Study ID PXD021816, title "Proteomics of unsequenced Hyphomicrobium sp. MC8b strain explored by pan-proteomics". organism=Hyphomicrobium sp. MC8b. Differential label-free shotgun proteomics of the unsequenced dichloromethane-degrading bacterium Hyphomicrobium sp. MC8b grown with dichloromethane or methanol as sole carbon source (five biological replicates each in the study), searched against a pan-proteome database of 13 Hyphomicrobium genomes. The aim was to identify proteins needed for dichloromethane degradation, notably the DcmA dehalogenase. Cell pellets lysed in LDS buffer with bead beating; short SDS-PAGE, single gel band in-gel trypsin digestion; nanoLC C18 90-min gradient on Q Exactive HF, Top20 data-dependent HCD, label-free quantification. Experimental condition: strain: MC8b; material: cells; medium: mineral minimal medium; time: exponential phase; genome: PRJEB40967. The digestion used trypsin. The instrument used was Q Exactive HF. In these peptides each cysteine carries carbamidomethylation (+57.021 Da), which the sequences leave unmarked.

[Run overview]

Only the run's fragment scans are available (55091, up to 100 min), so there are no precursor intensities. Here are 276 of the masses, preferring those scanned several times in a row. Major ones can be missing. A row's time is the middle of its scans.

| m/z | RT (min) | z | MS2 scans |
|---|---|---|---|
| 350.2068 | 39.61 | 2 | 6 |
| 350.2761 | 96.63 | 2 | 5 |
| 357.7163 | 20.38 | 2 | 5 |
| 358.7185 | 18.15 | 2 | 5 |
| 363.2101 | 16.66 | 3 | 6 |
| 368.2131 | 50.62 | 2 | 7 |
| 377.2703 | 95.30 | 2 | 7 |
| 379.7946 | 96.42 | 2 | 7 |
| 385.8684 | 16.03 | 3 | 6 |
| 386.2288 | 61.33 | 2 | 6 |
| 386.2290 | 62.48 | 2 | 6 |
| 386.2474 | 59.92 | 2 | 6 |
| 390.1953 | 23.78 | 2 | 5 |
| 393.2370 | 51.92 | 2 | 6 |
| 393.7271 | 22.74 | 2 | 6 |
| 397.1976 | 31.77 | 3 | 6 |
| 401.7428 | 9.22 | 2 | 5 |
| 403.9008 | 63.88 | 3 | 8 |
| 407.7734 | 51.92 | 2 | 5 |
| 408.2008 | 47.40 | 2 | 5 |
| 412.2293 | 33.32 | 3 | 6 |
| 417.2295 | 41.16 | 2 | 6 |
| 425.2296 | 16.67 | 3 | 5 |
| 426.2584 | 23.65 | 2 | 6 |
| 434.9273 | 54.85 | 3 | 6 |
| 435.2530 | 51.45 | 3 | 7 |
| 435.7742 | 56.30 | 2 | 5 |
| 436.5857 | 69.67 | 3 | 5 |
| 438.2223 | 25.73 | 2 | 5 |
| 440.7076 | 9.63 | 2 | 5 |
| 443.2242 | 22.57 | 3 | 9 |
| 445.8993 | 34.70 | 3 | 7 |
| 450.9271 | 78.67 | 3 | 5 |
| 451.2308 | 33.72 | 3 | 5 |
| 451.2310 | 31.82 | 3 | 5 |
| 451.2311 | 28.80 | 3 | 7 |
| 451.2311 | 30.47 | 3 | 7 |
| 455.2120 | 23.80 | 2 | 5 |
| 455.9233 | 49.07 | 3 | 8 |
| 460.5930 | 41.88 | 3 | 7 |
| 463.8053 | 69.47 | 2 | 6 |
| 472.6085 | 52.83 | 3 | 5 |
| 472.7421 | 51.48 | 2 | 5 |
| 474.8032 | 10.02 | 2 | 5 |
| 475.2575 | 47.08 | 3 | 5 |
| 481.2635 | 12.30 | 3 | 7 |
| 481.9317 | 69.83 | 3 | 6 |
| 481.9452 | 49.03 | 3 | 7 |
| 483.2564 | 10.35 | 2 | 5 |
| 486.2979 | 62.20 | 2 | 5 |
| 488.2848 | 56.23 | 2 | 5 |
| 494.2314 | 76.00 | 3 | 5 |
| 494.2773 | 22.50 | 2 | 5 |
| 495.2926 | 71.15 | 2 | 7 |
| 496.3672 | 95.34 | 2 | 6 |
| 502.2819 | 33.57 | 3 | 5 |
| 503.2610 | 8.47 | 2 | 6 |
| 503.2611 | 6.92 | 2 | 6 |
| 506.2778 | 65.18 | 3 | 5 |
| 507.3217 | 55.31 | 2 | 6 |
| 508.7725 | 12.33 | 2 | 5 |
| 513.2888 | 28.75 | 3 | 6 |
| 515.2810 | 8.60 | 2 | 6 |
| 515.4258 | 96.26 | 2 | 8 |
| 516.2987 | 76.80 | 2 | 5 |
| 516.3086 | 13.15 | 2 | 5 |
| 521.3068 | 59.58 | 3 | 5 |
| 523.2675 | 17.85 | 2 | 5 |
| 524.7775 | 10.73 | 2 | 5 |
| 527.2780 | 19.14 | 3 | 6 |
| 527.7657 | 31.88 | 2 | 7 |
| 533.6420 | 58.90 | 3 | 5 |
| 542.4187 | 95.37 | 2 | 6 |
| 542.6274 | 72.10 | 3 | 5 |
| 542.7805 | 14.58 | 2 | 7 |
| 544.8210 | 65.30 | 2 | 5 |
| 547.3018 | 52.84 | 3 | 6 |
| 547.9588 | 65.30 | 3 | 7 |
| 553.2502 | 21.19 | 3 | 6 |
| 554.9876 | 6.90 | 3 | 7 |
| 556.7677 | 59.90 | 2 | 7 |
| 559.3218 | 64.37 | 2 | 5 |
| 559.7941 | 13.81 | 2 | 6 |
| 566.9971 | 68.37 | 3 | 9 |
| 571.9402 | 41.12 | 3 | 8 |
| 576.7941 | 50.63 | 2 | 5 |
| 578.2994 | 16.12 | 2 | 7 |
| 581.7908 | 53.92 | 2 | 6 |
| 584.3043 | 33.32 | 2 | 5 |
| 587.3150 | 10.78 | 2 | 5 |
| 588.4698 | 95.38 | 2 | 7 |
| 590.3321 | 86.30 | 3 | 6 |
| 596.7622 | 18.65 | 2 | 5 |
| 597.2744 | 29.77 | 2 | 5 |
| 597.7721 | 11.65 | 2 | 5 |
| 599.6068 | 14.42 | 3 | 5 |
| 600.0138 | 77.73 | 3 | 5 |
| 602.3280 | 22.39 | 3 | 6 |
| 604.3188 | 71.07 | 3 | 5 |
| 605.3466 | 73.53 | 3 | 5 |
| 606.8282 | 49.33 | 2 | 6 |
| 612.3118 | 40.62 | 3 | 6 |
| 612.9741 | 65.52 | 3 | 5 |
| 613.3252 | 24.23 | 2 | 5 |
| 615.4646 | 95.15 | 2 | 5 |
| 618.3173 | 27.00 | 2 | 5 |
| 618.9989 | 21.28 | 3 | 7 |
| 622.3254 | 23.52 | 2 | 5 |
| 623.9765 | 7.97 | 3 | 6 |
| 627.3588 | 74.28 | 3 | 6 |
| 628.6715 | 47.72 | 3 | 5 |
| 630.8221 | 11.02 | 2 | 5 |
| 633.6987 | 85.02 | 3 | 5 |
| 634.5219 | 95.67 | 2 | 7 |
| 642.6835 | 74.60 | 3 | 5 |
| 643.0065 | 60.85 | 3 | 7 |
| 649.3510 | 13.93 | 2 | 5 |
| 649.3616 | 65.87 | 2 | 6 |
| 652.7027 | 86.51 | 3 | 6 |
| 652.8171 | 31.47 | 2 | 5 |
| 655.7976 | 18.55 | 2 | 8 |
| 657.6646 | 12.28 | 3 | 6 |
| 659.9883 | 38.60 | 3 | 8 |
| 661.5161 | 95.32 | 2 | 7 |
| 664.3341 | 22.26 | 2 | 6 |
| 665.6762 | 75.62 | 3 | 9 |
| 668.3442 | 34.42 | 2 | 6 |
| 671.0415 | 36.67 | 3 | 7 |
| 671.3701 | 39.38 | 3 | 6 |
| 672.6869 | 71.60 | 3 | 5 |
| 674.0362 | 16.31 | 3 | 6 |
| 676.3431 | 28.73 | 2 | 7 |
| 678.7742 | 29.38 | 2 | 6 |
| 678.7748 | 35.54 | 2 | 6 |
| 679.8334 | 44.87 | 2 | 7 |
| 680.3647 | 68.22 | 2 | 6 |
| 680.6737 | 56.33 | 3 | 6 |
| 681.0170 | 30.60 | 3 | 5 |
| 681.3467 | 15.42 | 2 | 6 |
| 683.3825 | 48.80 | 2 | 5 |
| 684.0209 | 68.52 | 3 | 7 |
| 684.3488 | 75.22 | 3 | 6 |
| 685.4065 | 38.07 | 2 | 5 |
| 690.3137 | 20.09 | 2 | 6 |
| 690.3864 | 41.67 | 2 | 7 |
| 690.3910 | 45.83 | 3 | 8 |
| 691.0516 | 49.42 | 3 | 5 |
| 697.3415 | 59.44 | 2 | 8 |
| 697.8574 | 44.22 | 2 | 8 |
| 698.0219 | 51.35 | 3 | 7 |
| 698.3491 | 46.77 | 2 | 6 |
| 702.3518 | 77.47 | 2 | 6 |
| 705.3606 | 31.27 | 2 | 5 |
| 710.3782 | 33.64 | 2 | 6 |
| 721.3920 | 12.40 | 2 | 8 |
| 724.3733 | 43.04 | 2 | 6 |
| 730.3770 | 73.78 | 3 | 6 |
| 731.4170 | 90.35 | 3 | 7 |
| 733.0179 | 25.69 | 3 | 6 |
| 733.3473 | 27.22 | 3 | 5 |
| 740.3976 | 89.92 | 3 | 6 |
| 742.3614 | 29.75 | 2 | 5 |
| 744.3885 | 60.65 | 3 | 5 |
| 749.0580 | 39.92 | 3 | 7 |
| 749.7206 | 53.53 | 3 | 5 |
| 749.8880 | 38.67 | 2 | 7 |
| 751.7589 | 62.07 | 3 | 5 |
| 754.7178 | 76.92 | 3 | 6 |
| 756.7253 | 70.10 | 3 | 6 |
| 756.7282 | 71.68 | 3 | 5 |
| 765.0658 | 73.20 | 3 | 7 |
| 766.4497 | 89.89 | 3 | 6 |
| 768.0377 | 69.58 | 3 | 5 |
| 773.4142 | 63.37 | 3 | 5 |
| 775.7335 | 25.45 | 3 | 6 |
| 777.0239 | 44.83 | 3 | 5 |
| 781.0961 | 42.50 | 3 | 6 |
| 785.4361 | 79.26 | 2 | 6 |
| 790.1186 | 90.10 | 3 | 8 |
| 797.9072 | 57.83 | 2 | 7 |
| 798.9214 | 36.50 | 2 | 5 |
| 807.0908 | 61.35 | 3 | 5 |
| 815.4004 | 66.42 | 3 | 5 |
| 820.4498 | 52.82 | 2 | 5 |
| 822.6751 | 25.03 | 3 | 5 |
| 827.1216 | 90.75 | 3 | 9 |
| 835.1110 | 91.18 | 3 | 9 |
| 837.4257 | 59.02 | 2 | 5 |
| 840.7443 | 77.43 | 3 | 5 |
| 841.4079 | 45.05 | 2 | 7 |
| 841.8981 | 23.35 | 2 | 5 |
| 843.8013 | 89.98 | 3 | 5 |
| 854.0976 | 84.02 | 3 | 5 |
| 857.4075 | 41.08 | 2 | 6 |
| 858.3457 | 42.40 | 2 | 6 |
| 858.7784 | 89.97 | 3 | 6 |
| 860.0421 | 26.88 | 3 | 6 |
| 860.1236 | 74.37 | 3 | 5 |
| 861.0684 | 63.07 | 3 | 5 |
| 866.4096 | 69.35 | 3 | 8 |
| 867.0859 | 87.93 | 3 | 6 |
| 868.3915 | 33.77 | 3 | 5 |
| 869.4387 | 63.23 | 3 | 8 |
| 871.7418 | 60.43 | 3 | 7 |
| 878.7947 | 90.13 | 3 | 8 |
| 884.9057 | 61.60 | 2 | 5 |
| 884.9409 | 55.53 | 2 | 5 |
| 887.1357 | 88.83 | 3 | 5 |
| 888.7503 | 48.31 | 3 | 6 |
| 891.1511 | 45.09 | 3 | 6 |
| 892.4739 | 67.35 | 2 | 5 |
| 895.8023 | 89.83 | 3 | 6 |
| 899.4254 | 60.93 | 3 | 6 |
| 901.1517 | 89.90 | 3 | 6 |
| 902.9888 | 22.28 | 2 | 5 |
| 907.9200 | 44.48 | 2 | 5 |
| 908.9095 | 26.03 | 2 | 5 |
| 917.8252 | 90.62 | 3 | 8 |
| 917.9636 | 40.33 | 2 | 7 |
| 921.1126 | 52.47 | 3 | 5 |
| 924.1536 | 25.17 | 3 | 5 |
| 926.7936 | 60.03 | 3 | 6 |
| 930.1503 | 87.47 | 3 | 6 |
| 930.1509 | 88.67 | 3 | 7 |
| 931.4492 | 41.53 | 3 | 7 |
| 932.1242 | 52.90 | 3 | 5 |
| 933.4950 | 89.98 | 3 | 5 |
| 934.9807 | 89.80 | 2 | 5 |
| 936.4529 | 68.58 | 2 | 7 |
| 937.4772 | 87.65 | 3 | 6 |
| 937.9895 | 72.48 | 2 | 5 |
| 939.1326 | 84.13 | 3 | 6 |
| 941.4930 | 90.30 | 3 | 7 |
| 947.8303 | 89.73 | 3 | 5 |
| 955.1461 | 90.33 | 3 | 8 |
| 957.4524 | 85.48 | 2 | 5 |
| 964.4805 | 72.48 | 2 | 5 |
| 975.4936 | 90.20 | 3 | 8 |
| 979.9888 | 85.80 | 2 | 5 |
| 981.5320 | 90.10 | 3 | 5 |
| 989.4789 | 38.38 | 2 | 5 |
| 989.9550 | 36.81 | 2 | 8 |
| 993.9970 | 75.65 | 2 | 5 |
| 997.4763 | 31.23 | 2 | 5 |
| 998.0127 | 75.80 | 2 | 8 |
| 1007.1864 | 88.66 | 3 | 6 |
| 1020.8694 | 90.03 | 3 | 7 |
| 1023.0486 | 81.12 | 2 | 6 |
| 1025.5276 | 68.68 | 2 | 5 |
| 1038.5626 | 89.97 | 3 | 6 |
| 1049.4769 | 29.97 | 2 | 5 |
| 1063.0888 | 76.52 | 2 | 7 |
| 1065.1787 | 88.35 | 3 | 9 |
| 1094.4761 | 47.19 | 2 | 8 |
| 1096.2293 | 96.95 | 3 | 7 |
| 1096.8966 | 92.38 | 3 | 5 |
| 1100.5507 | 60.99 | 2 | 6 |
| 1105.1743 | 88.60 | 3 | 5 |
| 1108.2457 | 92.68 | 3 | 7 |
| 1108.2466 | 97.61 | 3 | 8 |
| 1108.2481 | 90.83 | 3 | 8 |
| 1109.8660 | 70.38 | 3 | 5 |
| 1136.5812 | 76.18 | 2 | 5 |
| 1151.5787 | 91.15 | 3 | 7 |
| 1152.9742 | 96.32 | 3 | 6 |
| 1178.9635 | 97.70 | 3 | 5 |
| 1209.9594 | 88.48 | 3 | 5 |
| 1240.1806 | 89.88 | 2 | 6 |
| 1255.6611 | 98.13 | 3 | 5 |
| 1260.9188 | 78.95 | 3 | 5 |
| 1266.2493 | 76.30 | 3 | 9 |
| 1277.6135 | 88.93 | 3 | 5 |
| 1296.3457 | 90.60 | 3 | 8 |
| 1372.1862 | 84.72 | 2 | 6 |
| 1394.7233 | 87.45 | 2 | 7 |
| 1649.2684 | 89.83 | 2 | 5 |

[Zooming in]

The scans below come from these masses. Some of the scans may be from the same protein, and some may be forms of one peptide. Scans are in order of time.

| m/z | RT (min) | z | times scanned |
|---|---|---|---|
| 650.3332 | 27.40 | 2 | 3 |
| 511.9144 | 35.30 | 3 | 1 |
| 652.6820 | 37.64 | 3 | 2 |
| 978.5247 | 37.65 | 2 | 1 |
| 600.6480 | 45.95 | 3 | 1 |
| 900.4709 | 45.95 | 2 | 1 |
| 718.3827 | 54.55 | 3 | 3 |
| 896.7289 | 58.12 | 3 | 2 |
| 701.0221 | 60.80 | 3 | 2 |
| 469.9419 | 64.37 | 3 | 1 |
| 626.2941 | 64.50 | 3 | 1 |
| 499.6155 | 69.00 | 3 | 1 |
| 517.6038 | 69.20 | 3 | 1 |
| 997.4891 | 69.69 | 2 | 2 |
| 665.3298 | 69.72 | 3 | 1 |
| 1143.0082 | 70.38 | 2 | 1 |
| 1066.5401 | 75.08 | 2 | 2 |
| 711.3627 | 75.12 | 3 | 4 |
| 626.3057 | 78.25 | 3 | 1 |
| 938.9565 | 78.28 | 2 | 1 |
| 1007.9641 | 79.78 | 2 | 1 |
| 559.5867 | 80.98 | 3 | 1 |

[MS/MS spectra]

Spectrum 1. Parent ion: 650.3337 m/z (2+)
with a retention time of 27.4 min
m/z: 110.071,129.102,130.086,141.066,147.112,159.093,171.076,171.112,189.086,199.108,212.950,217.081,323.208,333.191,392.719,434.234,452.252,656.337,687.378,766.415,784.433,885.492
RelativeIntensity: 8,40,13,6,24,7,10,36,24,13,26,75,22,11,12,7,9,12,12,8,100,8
Peptide call: TDTPTPPKEWK
Est. probability: 99%
Other contenders: nothing close
Protein: Succinate dehydrogenase iron-sulfur subunit (sdhB, N0BGM7, Hyphomicrobium denitrificans)
Interpreted peaks:
- y1-H2O+, 129.102
- y1-NH3+, 130.086
- y1+, 147.112
- immonium W, 159.093
- internal TP-CO, 171.112
- a2+, 189.086
- internal TP, 199.108
- b2+, 217.081
- internal PPK, 323.208
- y2+, 333.191
- y6++, 392.719
- y7-H2O++, 434.234
- internal PPKE, 452.252
- y5+, 687.378
- y6-H2O+, 766.415
- y6+, 784.433

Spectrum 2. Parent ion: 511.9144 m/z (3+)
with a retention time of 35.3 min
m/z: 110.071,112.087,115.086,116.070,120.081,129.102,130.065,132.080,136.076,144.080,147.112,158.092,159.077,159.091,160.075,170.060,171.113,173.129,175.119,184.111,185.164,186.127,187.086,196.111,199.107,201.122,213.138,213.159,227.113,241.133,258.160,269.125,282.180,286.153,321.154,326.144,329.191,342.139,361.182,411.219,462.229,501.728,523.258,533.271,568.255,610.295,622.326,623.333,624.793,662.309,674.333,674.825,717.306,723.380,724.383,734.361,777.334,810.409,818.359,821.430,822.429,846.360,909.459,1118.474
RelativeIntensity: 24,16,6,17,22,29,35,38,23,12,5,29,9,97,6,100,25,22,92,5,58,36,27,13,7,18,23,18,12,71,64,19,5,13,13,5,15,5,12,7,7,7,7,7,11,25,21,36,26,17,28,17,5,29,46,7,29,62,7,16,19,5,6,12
Peptide call: WVIDSRDEATGER
Est. probability: 99%
Other contenders: nothing close
Protein: Succinate dehydrogenase iron-sulfur subunit (sdhB, N0BGM7, Hyphomicrobium denitrificans)
Interpreted peaks:
- immonium R-NH3, 112.087
- y1-NH3+, 158.092
- immonium W, 159.091
- y1+, 175.119
- a2+, 258.160
- b2+, 286.153
- y3+, 361.182
- y4+, 462.229
- y9-H2O++, 501.728
- y5+, 533.271
- y10++, 568.255
- y11++, 624.793
- y6+, 662.309
- y12++, 674.333
- y7+, 777.334
- y10-NH3+, 1118.474

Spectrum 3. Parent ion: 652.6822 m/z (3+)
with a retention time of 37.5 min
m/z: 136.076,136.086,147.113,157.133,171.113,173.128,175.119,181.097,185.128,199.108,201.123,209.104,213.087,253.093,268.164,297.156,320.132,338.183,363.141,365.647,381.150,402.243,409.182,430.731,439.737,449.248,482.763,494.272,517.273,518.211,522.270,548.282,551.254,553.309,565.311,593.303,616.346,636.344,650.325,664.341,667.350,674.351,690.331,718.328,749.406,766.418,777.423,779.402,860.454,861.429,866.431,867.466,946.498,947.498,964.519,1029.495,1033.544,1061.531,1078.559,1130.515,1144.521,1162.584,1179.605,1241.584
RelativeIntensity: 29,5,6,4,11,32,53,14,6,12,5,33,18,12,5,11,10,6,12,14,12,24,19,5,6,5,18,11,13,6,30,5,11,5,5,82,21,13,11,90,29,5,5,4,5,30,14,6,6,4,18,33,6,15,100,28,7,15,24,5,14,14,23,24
Peptide call: HAEALAAITNPTVNSYKR
Est. probability: 99%
Other contenders: nothing close
Protein: Glutamine synthetase (HYPDE_25078, N0B9E8, Hyphomicrobium denitrificans)
Interpreted peaks:
- immonium Y, 136.076
- internal AL-CO, 157.133
- internal PT-CO, 171.113
- y1+, 175.119
- internal PT-H2O, 181.097
- internal AL, 185.128
- internal PT, 199.108
- b2+, 209.104
- b6++, 297.156
- b3-H2O+, 320.132
- b4+, 409.182
- b9-H2O++, 430.731
- b9++, 439.737
- y3-NH3+, 449.248
- y8++, 482.763
- a5+, 494.272
- b5+, 522.270
- y4+, 553.309
- a6+, 565.311
- b6+, 593.303
- b13-H2O++, 636.344
- y5-NH3+, 650.325
- b7+, 664.341
- y5+, 667.350
- y6+, 766.418
- b8+, 777.423
- b9-H2O+, 860.454
- y7+, 867.466
- y8-NH3+, 947.498
- y8+, 964.519
- y9-NH3+, 1061.531
- y9+, 1078.559
- y10-NH3+, 1162.584
- y10+, 1179.605
Probable second peptide in the scan: SLHDQHPDYSYVDLNR, charge 3, m/z 653.64; its peaks: b2+ 201.123, b3+ 338.183, y3+ 402.243, y4+ 517.273, b6+ 718.328, y6+ 779.402, y7+ 866.431, y8+ 1029.495, y9+ 1144.521, y10+ 1241.584

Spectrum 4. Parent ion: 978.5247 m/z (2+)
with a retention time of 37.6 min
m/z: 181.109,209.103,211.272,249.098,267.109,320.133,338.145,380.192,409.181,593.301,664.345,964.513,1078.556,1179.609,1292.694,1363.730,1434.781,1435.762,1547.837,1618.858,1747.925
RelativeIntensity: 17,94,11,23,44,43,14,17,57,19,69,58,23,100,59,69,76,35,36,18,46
Same neutral mass as scan 3, at another charge and at about the same time. Recurring here: that scan's b2+, b4+, b6+, b7+, y8+, y9+ and y10+.
Peptide call: HAEALAAITNPTVNSYKR
Est. probability: 90%
Other contenders: nothing close
Protein: Glutamine synthetase (HYPDE_25078, N0B9E8, Hyphomicrobium denitrificans)
Interpreted peaks:
- a2+, 181.109
- b2+, 209.103
- b3-H2O+, 320.133
- b3+, 338.145
- b4+, 409.181
- b6+, 593.301
- b7+, 664.345
- y8+, 964.513
- y9+, 1078.556
- y10+, 1179.609
- y11+, 1292.694
- y12+, 1363.730
- y13+, 1434.781
- y14+, 1547.837
- y16+, 1747.925

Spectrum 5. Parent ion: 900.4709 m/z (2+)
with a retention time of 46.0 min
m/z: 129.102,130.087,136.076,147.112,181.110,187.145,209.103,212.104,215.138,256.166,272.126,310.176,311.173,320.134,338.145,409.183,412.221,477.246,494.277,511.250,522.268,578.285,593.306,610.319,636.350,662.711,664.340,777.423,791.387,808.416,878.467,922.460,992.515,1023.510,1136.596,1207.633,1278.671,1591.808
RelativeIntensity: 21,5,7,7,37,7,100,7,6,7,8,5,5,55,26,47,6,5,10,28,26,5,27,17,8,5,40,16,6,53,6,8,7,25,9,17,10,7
Compared with scan 3, the neutral mass is about 156.10 Da lighter. Shared peaks include scan 3's b2+, b4+, b5+, b6+, b7+ and b8+. Moved by the same mass: that scan's y5+ to 511.250 (y4+ here), y6+ to 610.319 (y5+ here), y8+ to 808.416 (y7+ here), y9+ to 922.460 (y8+ here), y10+ to 1023.510 (y9+ here).
Peptide call: HAEALAAITNPTVNSYK
Est. probability: 99%
Other contenders: nothing close
Protein: Glutamine synthetase (HYPDE_25078, N0B9E8, Hyphomicrobium denitrificans)
Interpreted peaks:
- y1-H2O+, 129.102
- y1-NH3+, 130.087
- immonium Y, 136.076
- y1+, 147.112
- a2+, 181.110
- internal IT-CO, 187.145
- b2+, 209.103
- internal NP, 212.104
- internal IT, 215.138
- internal ALA, 256.166
- internal AEA, 272.126
- y2+, 310.176
- b3-H2O+, 320.134
- b3+, 338.145
- b4+, 409.183
- internal NPTV, 412.221
- y4+, 511.250
- b5+, 522.268
- b6+, 593.306
- y5+, 610.319
- a7+, 636.350
- b7+, 664.340
- b8+, 777.423
- y7-NH3+, 791.387
- y7+, 808.416
- b9+, 878.467
- y8+, 922.460
- b10+, 992.515
- y9+, 1023.510
- y10+, 1136.596
- y11+, 1207.633
- y12+, 1278.671

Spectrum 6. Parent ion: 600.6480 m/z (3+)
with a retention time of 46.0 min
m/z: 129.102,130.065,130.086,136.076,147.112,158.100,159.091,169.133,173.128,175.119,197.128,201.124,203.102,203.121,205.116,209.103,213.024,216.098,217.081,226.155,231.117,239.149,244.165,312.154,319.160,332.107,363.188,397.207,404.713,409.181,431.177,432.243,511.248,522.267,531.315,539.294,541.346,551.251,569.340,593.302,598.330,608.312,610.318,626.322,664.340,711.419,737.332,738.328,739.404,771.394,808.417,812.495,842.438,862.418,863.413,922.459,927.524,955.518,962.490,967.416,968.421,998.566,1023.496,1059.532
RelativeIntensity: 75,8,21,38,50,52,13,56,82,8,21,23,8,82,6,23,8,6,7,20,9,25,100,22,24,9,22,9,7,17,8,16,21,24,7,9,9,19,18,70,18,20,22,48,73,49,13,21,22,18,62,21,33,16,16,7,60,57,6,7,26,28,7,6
The same neutral mass as scan 5, in a different charge state and at about the same time. The peaks in common include scan 5's b5+, b6+, b7+, y1+, y4+, y5+, y7+ and y8+.
Peptide call: HAEALAAITNPTVNSYK
Est. probability: 99%
Other contenders: nothing close
Protein: Glutamine synthetase (HYPDE_25078, N0B9E8, Hyphomicrobium denitrificans)
Interpreted peaks:
- y1-H2O+, 129.102
- y1-NH3+, 130.086
- immonium Y, 136.076
- y1+, 147.112
- b2+, 209.103
- y3+, 397.207
- y7++, 404.713
- b4+, 409.181
- y4+, 511.248
- b5+, 522.267
- b6+, 593.302
- y5+, 610.318
- b7+, 664.340
- y7+, 808.417
- y8+, 922.459

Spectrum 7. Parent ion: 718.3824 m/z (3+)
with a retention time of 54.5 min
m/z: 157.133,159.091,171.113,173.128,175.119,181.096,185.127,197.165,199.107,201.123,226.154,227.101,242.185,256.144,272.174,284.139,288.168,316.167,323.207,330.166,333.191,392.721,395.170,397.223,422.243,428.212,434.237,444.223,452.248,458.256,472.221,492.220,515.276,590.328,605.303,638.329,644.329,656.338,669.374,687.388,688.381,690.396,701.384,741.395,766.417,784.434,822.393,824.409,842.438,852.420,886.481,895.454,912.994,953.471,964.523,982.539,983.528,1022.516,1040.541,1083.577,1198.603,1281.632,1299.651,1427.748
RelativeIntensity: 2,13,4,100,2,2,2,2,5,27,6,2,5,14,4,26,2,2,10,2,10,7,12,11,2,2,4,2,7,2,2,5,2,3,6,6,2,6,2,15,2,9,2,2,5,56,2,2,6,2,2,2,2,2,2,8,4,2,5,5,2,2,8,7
Against scan 1, the neutral mass is about 853.47 Da heavier. Shared peaks include scan 1's y2+, y5+, y6+ and y6++.
Peptide call: SIEPWLKTDTPTPPKEWK
Est. probability: 99%
Other contenders: nothing close
Protein: Succinate dehydrogenase iron-sulfur subunit (sdhB, N0BGM7, Hyphomicrobium denitrificans)
Interpreted peaks:
- immonium W, 159.091
- internal TP-CO, 171.113
- a2+, 173.128
- internal TP-H2O, 181.096
- internal TP, 199.107
- b2+, 201.123
- internal PK, 226.154
- internal EP, 227.101
- internal LK, 242.185
- internal PW-CO, 256.144
- internal PW, 284.139
- y2-NH3+, 316.167
- internal PPK, 323.207
- b3+, 330.166
- y2+, 333.191
- y6++, 392.721
- internal PWL, 397.223
- y7-H2O++, 434.237
- y3-H2O+, 444.223
- internal PPKE, 452.248
- y4+, 590.328
- internal PPKEW, 638.329
- y5-H2O+, 669.374
- y5+, 687.388
- internal PWLKTD, 741.395
- y6-H2O+, 766.417
- y6+, 784.434
- y8-H2O+, 964.523
- y8+, 982.539
- y9+, 1083.577
- y10+, 1198.603
- y11-H2O+, 1281.632
- y11+, 1299.651
- y12+, 1427.748

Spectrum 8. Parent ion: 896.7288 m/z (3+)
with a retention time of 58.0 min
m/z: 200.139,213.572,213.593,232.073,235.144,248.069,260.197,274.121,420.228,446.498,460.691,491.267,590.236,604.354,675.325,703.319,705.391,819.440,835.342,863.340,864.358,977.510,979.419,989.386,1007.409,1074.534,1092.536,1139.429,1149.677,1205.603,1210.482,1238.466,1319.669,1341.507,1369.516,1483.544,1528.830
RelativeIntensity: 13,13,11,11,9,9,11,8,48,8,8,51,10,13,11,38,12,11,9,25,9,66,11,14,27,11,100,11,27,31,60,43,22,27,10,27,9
Peptide call: SCREGICGSCAMNIDGTNTLACLK
Est. probability: 99%
Other contenders: nothing close
Protein: Succinate dehydrogenase iron-sulfur subunit (sdhB, N0BGM7, Hyphomicrobium denitrificans)
Interpreted peaks:
- internal CA, 232.073
- b2+, 248.069
- y2+, 260.197
- internal IC, 274.121
- y3+, 420.228
- b8++, 460.691
- y4+, 491.267
- b5+, 590.236
- y5+, 604.354
- a6+, 675.325
- b6+, 703.319
- y6+, 705.391
- y7+, 819.440
- b7+, 863.340
- y9+, 977.510
- b9-H2O+, 989.386
- b9+, 1007.409
- y10-H2O+, 1074.534
- y10+, 1092.536
- y11+, 1205.603
- a11+, 1210.482
- b11+, 1238.466
- y12+, 1319.669
- b12+, 1369.516
- b13+, 1483.544

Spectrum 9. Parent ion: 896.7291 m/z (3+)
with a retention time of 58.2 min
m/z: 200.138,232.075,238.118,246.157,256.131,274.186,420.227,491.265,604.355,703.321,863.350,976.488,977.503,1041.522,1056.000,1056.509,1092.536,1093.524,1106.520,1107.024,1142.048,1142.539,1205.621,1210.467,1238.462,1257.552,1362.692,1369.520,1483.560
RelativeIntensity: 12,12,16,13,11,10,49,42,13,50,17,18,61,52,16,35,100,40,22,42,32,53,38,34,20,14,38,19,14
Same precursor as scan 8 and at about the same time. Shared peaks include that scan's b12+, b13+, y3+, y4+, y5+, y9+, y10+ and y11+.
Peptide call: SCREGICGSCAMNIDGTNTLACLK
Est. probability: 90%
Other contenders: nothing close
Protein: Succinate dehydrogenase iron-sulfur subunit (sdhB, N0BGM7, Hyphomicrobium denitrificans)
Interpreted peaks:
- internal CA, 232.075
- y3+, 420.227
- y4+, 491.265
- y5+, 604.355
- b6+, 703.321
- b7+, 863.350
- y9+, 977.503
- y10+, 1092.536
- y11+, 1205.621
- b11+, 1238.462
- b12+, 1369.520
- b13+, 1483.560

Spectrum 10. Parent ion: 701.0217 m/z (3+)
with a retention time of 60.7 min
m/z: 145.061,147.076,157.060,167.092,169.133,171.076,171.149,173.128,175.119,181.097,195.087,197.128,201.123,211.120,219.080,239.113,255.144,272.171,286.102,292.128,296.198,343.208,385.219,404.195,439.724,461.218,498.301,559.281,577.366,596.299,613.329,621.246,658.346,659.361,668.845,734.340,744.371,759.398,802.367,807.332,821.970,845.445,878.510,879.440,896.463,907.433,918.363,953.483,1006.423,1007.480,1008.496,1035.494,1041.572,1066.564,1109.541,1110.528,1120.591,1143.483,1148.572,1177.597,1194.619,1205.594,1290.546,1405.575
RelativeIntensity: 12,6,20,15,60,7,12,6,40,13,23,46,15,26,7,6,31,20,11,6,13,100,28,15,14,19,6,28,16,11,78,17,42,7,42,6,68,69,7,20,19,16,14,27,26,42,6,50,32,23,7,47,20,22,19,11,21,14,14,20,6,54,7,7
Peptide call: no reliable match

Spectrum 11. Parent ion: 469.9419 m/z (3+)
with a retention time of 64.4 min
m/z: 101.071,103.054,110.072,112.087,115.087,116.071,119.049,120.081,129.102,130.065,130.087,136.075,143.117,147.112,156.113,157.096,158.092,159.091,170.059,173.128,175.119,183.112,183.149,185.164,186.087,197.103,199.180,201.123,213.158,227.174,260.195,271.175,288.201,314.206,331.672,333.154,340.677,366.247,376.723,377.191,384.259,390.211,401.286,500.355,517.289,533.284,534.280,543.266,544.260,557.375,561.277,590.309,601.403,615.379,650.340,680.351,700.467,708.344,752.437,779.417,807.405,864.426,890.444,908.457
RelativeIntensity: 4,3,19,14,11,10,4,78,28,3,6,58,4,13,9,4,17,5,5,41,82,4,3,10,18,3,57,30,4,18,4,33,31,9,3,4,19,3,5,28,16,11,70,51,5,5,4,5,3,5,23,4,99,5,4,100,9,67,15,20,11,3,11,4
Peptide call: YGRP[+15.9949]AFVTVLLR
Est. probability: 75%
Other contenders: nothing close
Protein: Spermatogenesis-associated protein 20-like TRX domain-containing protein (SAMN04488557_3245, A0A1I7NSK8, Hyphomicrobium facile), if the peptide is right
Interpreted peaks:
- immonium R-NH3, 112.087
- immonium F, 120.081
- immonium Y, 136.075
- y1-NH3+, 158.092
- internal VT-CO, 173.128
- y1+, 175.119
- internal VT-H2O, 183.112
- internal VL-CO, 185.164
- internal LL-CO, 199.180
- internal VT, 201.123
- internal VL, 213.158
- internal LL, 227.174
- y2-NH3+, 271.175
- y2+, 288.201
- internal TVL, 314.206
- b3+, 377.191
- y3-NH3+, 384.259
- y3+, 401.286
- y4+, 500.355
- a5+, 533.284
- b5-H2O+, 543.266
- b5+, 561.277
- y5+, 601.403
- a6+, 680.351
- y6+, 700.467
- b6+, 708.344
- a7+, 779.417
- b7+, 807.405
- b8-H2O+, 890.444
- b8+, 908.457

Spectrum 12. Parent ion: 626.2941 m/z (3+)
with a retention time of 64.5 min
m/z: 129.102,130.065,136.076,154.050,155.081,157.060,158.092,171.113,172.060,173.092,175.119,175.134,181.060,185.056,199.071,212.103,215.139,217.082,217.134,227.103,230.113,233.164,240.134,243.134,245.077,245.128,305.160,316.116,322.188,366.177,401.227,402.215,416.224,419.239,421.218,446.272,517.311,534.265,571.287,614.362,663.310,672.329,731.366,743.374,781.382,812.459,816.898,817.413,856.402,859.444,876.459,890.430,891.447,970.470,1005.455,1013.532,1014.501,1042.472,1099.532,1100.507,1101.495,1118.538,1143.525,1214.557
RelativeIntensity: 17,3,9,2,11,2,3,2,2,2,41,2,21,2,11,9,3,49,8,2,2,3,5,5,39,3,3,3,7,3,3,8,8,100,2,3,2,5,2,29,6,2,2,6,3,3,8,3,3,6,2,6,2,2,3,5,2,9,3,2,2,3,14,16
Peptide call: DEATGERLDNLEDPFR
Est. probability: 99%
Other contenders: nothing close
Protein: Succinate dehydrogenase iron-sulfur subunit (sdhB, N0BGM7, Hyphomicrobium denitrificans)
Interpreted peaks:
- internal AT-H2O, 155.081
- y1-NH3+, 158.092
- internal AT, 173.092
- y1+, 175.119
- internal ATG-H2O, 212.103
- internal LE-CO, 215.139
- a2+, 217.082
- internal PF-CO, 217.134
- internal ATG, 230.113
- internal LE, 243.134
- b2+, 245.077
- internal PF, 245.128
- y2-NH3+, 305.160
- b3+, 316.116
- y2+, 322.188
- y3-H2O+, 401.227
- y3-NH3+, 402.215
- y3+, 419.239
- y4+, 534.265
- y5+, 663.310
- y13++, 781.382
- y14++, 816.898
- y7+, 890.430
- y8+, 1005.455
- b10+, 1101.495
- y9+, 1118.538
- b11+, 1214.557

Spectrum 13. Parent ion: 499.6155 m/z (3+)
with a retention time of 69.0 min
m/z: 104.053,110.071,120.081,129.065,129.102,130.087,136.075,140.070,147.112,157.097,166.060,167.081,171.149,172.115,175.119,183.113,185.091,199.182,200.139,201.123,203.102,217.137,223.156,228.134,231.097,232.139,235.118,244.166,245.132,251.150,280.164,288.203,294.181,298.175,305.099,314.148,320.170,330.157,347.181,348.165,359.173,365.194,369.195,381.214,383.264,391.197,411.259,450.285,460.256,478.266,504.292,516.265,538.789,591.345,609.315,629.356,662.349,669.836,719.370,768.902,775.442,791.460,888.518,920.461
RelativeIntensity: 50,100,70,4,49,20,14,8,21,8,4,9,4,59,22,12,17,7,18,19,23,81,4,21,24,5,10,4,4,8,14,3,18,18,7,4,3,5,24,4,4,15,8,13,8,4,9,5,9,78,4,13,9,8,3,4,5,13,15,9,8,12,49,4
Peptide call: MINIHPSLLPSFK
Est. probability: 99%
Other contenders: nothing close
Protein: Phosphoribosylglycinamide formyltransferase (purN, A0A1I7NQ99, Hyphomicrobium facile)
Interpreted peaks:
- immonium M, 104.053
- immonium H, 110.071
- immonium F, 120.081
- y1-H2O+, 129.102
- y1-NH3+, 130.087
- y1+, 147.112
- internal PS-CO, 157.097
- internal PS-H2O, 167.081
- internal SL-H2O, 183.113
- internal PS, 185.091
- internal IN-CO, 200.139
- internal SL, 201.123
- a2+, 217.137
- internal IH-CO, 223.156
- internal IN, 228.134
- internal HP, 235.118
- b2+, 245.132
- internal IH, 251.150
- internal PSL-H2O, 280.164
- y2+, 294.181
- internal PSL, 298.175
- b3+, 359.173
- internal NIH, 365.194
- y3+, 381.214
- internal PSLL, 411.259
- y4-H2O+, 460.256
- y4+, 478.266
- y9-H2O++, 504.292
- y5+, 591.345
- b5+, 609.315
- y7+, 791.460
- y8+, 888.518

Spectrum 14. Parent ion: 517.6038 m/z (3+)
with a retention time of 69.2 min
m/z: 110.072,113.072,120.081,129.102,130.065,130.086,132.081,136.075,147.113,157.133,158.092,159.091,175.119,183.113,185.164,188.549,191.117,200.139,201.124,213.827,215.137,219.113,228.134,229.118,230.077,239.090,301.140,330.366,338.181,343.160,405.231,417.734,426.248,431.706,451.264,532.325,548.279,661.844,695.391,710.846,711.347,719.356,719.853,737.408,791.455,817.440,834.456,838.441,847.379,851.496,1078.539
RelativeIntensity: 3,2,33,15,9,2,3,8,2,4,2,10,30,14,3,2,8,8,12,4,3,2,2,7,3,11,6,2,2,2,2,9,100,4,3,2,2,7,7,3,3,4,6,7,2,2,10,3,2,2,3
Peptide call: LDNLEDPFRLYR
Est. probability: 99%
Other contenders: nothing close
Protein: Succinate dehydrogenase iron-sulfur subunit (sdhB, N0BGM7, Hyphomicrobium denitrificans)
Interpreted peaks:
- immonium F, 120.081
- immonium Y, 136.075
- y1-NH3+, 158.092
- y1+, 175.119
- internal NL-CO, 200.139
- a2+, 201.124
- internal NL, 228.134
- b2+, 229.118
- internal DN, 230.077
- y2+, 338.181
- b3+, 343.160
- y6-NH3++, 417.734
- y6++, 426.248
- y3+, 451.264
- y8++, 548.279
- y10++, 661.844
- y11-NH3++, 710.846
- y11-NH3++ isotope, 711.347
- y11++, 719.356
- y11++ isotope, 719.853
- y5-NH3+, 737.408
- y6-NH3+, 834.456
- y6+, 851.496
- y8-NH3+, 1078.539

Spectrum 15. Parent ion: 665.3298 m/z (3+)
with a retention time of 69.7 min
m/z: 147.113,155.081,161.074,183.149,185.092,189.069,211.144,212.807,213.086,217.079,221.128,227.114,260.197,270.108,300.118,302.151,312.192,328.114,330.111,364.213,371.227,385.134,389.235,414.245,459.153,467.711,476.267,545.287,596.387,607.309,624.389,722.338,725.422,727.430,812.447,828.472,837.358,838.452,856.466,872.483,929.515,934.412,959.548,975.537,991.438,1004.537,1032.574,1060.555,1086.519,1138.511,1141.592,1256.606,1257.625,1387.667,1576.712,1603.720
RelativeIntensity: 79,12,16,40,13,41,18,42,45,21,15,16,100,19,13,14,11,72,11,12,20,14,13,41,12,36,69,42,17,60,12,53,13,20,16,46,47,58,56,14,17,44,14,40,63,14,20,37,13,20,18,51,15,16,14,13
Peptide call: MGLSRPLTFGPDDMSELK
Est. probability: 98%
Other contenders: nothing close
Interpreted peaks:
- y1+, 147.113
- internal GP, 155.081
- a2+, 161.074
- internal PL-CO, 183.149
- internal PD-CO, 185.092
- b2+, 189.069
- internal PL, 211.144
- internal PD, 213.086
- internal SE, 217.079
- y2+, 260.197
- internal GPD, 270.108
- b3+, 302.151
- internal PLT, 312.192
- internal PDD, 328.114
- y3-H2O+, 371.227
- internal GPDD, 385.134
- y3+, 389.235
- internal GLSR, 414.245
- internal PDDM, 459.153
- y8++, 467.711
- y4+, 476.267
- b5+, 545.287
- y5+, 607.309
- y6+, 722.338
- a8+, 828.472
- y7+, 837.358
- b8-H2O+, 838.452
- b8+, 856.466
- y8+, 934.412
- y9+, 991.438
- b10+, 1060.555
- y10+, 1138.511
- b13+, 1387.667

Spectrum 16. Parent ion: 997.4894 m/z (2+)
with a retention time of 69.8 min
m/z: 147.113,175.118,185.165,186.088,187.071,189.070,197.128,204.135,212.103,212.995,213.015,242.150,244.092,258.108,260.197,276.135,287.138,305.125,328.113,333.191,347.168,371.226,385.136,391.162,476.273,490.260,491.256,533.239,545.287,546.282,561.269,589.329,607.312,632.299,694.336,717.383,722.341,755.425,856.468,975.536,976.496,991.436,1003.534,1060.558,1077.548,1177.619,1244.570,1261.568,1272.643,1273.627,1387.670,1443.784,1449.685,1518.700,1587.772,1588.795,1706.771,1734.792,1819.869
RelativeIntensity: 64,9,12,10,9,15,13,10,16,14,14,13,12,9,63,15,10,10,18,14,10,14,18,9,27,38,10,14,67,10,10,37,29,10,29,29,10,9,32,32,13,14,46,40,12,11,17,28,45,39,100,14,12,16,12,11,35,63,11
The same neutral mass as scan 15, in a different charge state and at about the same time. Recurring here: scan 15's b10+, b13+, y1+, y2+, y4+, y5+, y6+ and y9+.
Peptide call: MGLSRPLTFGPDDMSELK
Est. probability: 98%
Other contenders: nothing close
Interpreted peaks:
- y1+, 147.113
- b2+, 189.070
- y2+, 260.197
- internal PDD, 328.113
- y3-H2O+, 371.226
- internal GPDD, 385.136
- y4+, 476.273
- b5+, 545.287
- y5+, 607.312
- b13++, 694.336
- y6+, 722.341
- b7+, 755.425
- b8+, 856.468
- y9+, 991.436
- b9+, 1003.534
- b10+, 1060.558
- b12+, 1272.643
- b13+, 1387.670
- y13+, 1449.685
- b14+, 1518.700
- y14-H2O+, 1587.772
- b16+, 1734.792

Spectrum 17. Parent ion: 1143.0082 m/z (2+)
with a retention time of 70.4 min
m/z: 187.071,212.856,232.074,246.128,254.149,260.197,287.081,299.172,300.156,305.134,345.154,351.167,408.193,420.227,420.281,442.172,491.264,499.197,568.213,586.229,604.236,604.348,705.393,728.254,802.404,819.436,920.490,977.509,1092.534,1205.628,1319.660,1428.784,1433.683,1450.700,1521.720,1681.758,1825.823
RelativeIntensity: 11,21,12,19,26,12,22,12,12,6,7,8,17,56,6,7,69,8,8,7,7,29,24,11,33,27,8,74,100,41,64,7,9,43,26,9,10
Against scan 8, the neutral mass is about 403.16 Da lighter. Recurring here: that scan's y4+, y5+, y6+, y7+, y9+, y10+, y11+ and y12+. Shifted by that mass: that scan's b5+ to 187.071 (b2+ here), b6+ to 300.156 (b3+ here), b9+ to 604.236 (b6+ here).
Peptide call: EGICGSCAMNIDGTNTLACLK
Est. probability: 99%
Other contenders: nothing close
Protein: Succinate dehydrogenase iron-sulfur subunit (sdhB, N0BGM7, Hyphomicrobium denitrificans)
Interpreted peaks:
- b2+, 187.071
- internal CA, 232.074
- y2+, 260.197
- b3+, 300.156
- y3+, 420.227
- b4-H2O+, 442.172
- y4+, 491.264
- b5-H2O+, 499.197
- b6-H2O+, 586.229
- b6+, 604.236
- y5+, 604.348
- y6+, 705.393
- y7-NH3+, 802.404
- y7+, 819.436
- y8+, 920.490
- y9+, 977.509
- y10+, 1092.534
- y11+, 1205.628
- y12+, 1319.660
- y13-NH3+, 1433.683
- y13+, 1450.700
- y14+, 1521.720
- y15+, 1681.758
- y17+, 1825.823

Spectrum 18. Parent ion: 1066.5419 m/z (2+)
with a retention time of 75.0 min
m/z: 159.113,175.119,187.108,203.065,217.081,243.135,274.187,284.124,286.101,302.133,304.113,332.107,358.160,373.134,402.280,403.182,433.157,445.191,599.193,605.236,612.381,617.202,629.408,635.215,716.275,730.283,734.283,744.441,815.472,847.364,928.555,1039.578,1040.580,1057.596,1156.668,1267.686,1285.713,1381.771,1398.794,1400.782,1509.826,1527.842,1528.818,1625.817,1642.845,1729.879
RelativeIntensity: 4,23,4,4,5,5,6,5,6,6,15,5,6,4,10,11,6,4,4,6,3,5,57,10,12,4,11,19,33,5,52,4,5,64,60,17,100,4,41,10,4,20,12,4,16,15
Peptide call: unknown

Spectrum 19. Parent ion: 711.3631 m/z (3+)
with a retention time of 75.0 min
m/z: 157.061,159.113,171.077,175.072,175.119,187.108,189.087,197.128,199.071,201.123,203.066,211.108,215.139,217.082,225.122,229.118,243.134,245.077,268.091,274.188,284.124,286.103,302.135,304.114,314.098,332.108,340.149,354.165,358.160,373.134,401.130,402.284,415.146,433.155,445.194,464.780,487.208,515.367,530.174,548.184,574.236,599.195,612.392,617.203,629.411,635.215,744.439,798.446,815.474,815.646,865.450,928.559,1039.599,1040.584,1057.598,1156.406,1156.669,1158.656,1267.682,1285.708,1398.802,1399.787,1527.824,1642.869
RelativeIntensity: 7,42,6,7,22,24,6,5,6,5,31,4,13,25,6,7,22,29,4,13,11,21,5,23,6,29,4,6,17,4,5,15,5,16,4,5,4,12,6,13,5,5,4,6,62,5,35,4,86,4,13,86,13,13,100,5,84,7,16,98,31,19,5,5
Peptide call: none found

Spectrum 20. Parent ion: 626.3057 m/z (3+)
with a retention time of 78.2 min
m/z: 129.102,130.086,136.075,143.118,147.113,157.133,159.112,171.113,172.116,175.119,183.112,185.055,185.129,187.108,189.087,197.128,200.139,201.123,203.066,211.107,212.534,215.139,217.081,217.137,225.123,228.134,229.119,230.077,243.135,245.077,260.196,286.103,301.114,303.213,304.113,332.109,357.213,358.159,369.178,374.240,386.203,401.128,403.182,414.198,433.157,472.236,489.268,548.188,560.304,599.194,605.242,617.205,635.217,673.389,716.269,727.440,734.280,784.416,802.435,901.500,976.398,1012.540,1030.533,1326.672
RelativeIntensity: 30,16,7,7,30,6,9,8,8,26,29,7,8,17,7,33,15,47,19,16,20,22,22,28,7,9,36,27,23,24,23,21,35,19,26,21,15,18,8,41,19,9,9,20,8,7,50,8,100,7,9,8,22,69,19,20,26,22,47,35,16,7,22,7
Peptide call: no reliable match

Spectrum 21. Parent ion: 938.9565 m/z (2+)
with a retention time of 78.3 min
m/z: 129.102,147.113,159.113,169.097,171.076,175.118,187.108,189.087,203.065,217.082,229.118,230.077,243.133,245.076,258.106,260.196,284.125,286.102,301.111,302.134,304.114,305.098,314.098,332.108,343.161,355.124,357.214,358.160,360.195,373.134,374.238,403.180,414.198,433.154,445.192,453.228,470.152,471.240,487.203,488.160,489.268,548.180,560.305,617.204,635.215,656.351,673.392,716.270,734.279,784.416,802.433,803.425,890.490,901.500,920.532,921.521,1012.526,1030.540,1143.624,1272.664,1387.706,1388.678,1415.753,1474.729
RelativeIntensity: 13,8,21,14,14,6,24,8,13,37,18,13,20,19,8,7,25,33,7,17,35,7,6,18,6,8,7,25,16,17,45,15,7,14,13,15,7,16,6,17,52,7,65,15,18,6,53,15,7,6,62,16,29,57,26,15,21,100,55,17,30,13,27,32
Peptide call: no confident match

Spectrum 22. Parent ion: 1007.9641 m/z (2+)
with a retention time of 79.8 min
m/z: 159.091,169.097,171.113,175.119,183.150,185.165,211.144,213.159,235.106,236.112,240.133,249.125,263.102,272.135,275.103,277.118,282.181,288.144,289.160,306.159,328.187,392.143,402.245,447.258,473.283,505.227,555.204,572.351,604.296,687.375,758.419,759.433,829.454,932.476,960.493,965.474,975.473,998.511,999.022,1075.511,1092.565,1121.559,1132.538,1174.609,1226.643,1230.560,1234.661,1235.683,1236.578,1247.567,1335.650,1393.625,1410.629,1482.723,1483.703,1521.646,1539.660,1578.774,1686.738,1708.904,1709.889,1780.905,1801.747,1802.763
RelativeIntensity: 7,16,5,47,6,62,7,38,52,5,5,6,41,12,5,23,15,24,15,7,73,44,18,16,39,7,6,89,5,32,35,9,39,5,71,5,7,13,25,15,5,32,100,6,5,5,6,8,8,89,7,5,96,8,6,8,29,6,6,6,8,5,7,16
Peptide call: unidentified

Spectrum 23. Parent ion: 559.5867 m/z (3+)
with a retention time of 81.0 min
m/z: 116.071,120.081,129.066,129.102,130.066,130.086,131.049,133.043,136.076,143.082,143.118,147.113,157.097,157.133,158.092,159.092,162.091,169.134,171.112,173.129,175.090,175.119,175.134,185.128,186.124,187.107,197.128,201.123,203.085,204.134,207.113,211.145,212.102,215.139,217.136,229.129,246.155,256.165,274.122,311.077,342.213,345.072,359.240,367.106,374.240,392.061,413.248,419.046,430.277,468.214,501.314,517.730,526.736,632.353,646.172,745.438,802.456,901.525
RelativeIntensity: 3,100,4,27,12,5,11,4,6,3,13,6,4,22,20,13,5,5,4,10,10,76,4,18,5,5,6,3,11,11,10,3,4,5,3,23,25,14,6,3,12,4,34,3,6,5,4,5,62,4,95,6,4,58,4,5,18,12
Peptide call: unknown

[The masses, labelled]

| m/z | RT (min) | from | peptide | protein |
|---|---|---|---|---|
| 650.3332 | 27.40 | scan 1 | TDTPTPPKEWK | sdhB |
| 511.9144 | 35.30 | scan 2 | WVIDSRDEATGER | sdhB |
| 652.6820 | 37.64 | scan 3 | HAEALAAITNPTVNSYKR | Glutamine synthetase (N0B9E8) |
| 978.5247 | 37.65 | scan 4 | HAEALAAITNPTVNSYKR | Glutamine synthetase (N0B9E8) |
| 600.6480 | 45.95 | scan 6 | HAEALAAITNPTVNSYK | Glutamine synthetase (N0B9E8) |
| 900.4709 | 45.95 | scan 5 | HAEALAAITNPTVNSYK | Glutamine synthetase (N0B9E8) |
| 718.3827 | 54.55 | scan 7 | SIEPWLKTDTPTPPKEWK | sdhB |
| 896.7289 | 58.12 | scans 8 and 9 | SCREGICGSCAMNIDGTNTLACLK | sdhB |
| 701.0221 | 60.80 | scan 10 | unknown | - |
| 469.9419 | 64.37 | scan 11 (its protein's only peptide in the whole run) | YGRP[+15.9949]AFVTVLLR (uncertain) | Spermatogenesis-associated protein 20-like TRX domain-containing protein (A0A1I7NSK8), if the peptide is right (rests on one peptide) |
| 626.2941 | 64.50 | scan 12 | DEATGERLDNLEDPFR | sdhB |
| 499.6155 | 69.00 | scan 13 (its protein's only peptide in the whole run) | MINIHPSLLPSFK | purN (rests on one peptide) |
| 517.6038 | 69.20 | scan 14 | LDNLEDPFRLYR | sdhB |
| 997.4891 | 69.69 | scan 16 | MGLSRPLTFGPDDMSELK | - |
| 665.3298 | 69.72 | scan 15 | MGLSRPLTFGPDDMSELK | - |
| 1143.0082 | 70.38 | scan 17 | EGICGSCAMNIDGTNTLACLK | sdhB |
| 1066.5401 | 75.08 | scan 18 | unknown | - |
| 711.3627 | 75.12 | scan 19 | unknown | - |
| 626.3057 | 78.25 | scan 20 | unknown | - |
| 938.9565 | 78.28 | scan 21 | unknown | - |
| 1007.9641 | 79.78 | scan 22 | unknown | - |
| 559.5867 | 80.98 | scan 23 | unknown | - |

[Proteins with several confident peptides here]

- Scans 1, 2, 7, 8, 9, 12, 14 and 17: 7 peptides of Succinate dehydrogenase iron-sulfur subunit (sdhB, N0BGM7, Hyphomicrobium denitrificans). These scans cover residues 79-102, 138-155 and 202-226 of its 259 residues.
- Scans 3, 4, 5 and 6: 2 peptides of Glutamine synthetase (HYPDE_25078, N0B9E8, Hyphomicrobium denitrificans). These scans cover residues 283-300 of its 444 residues.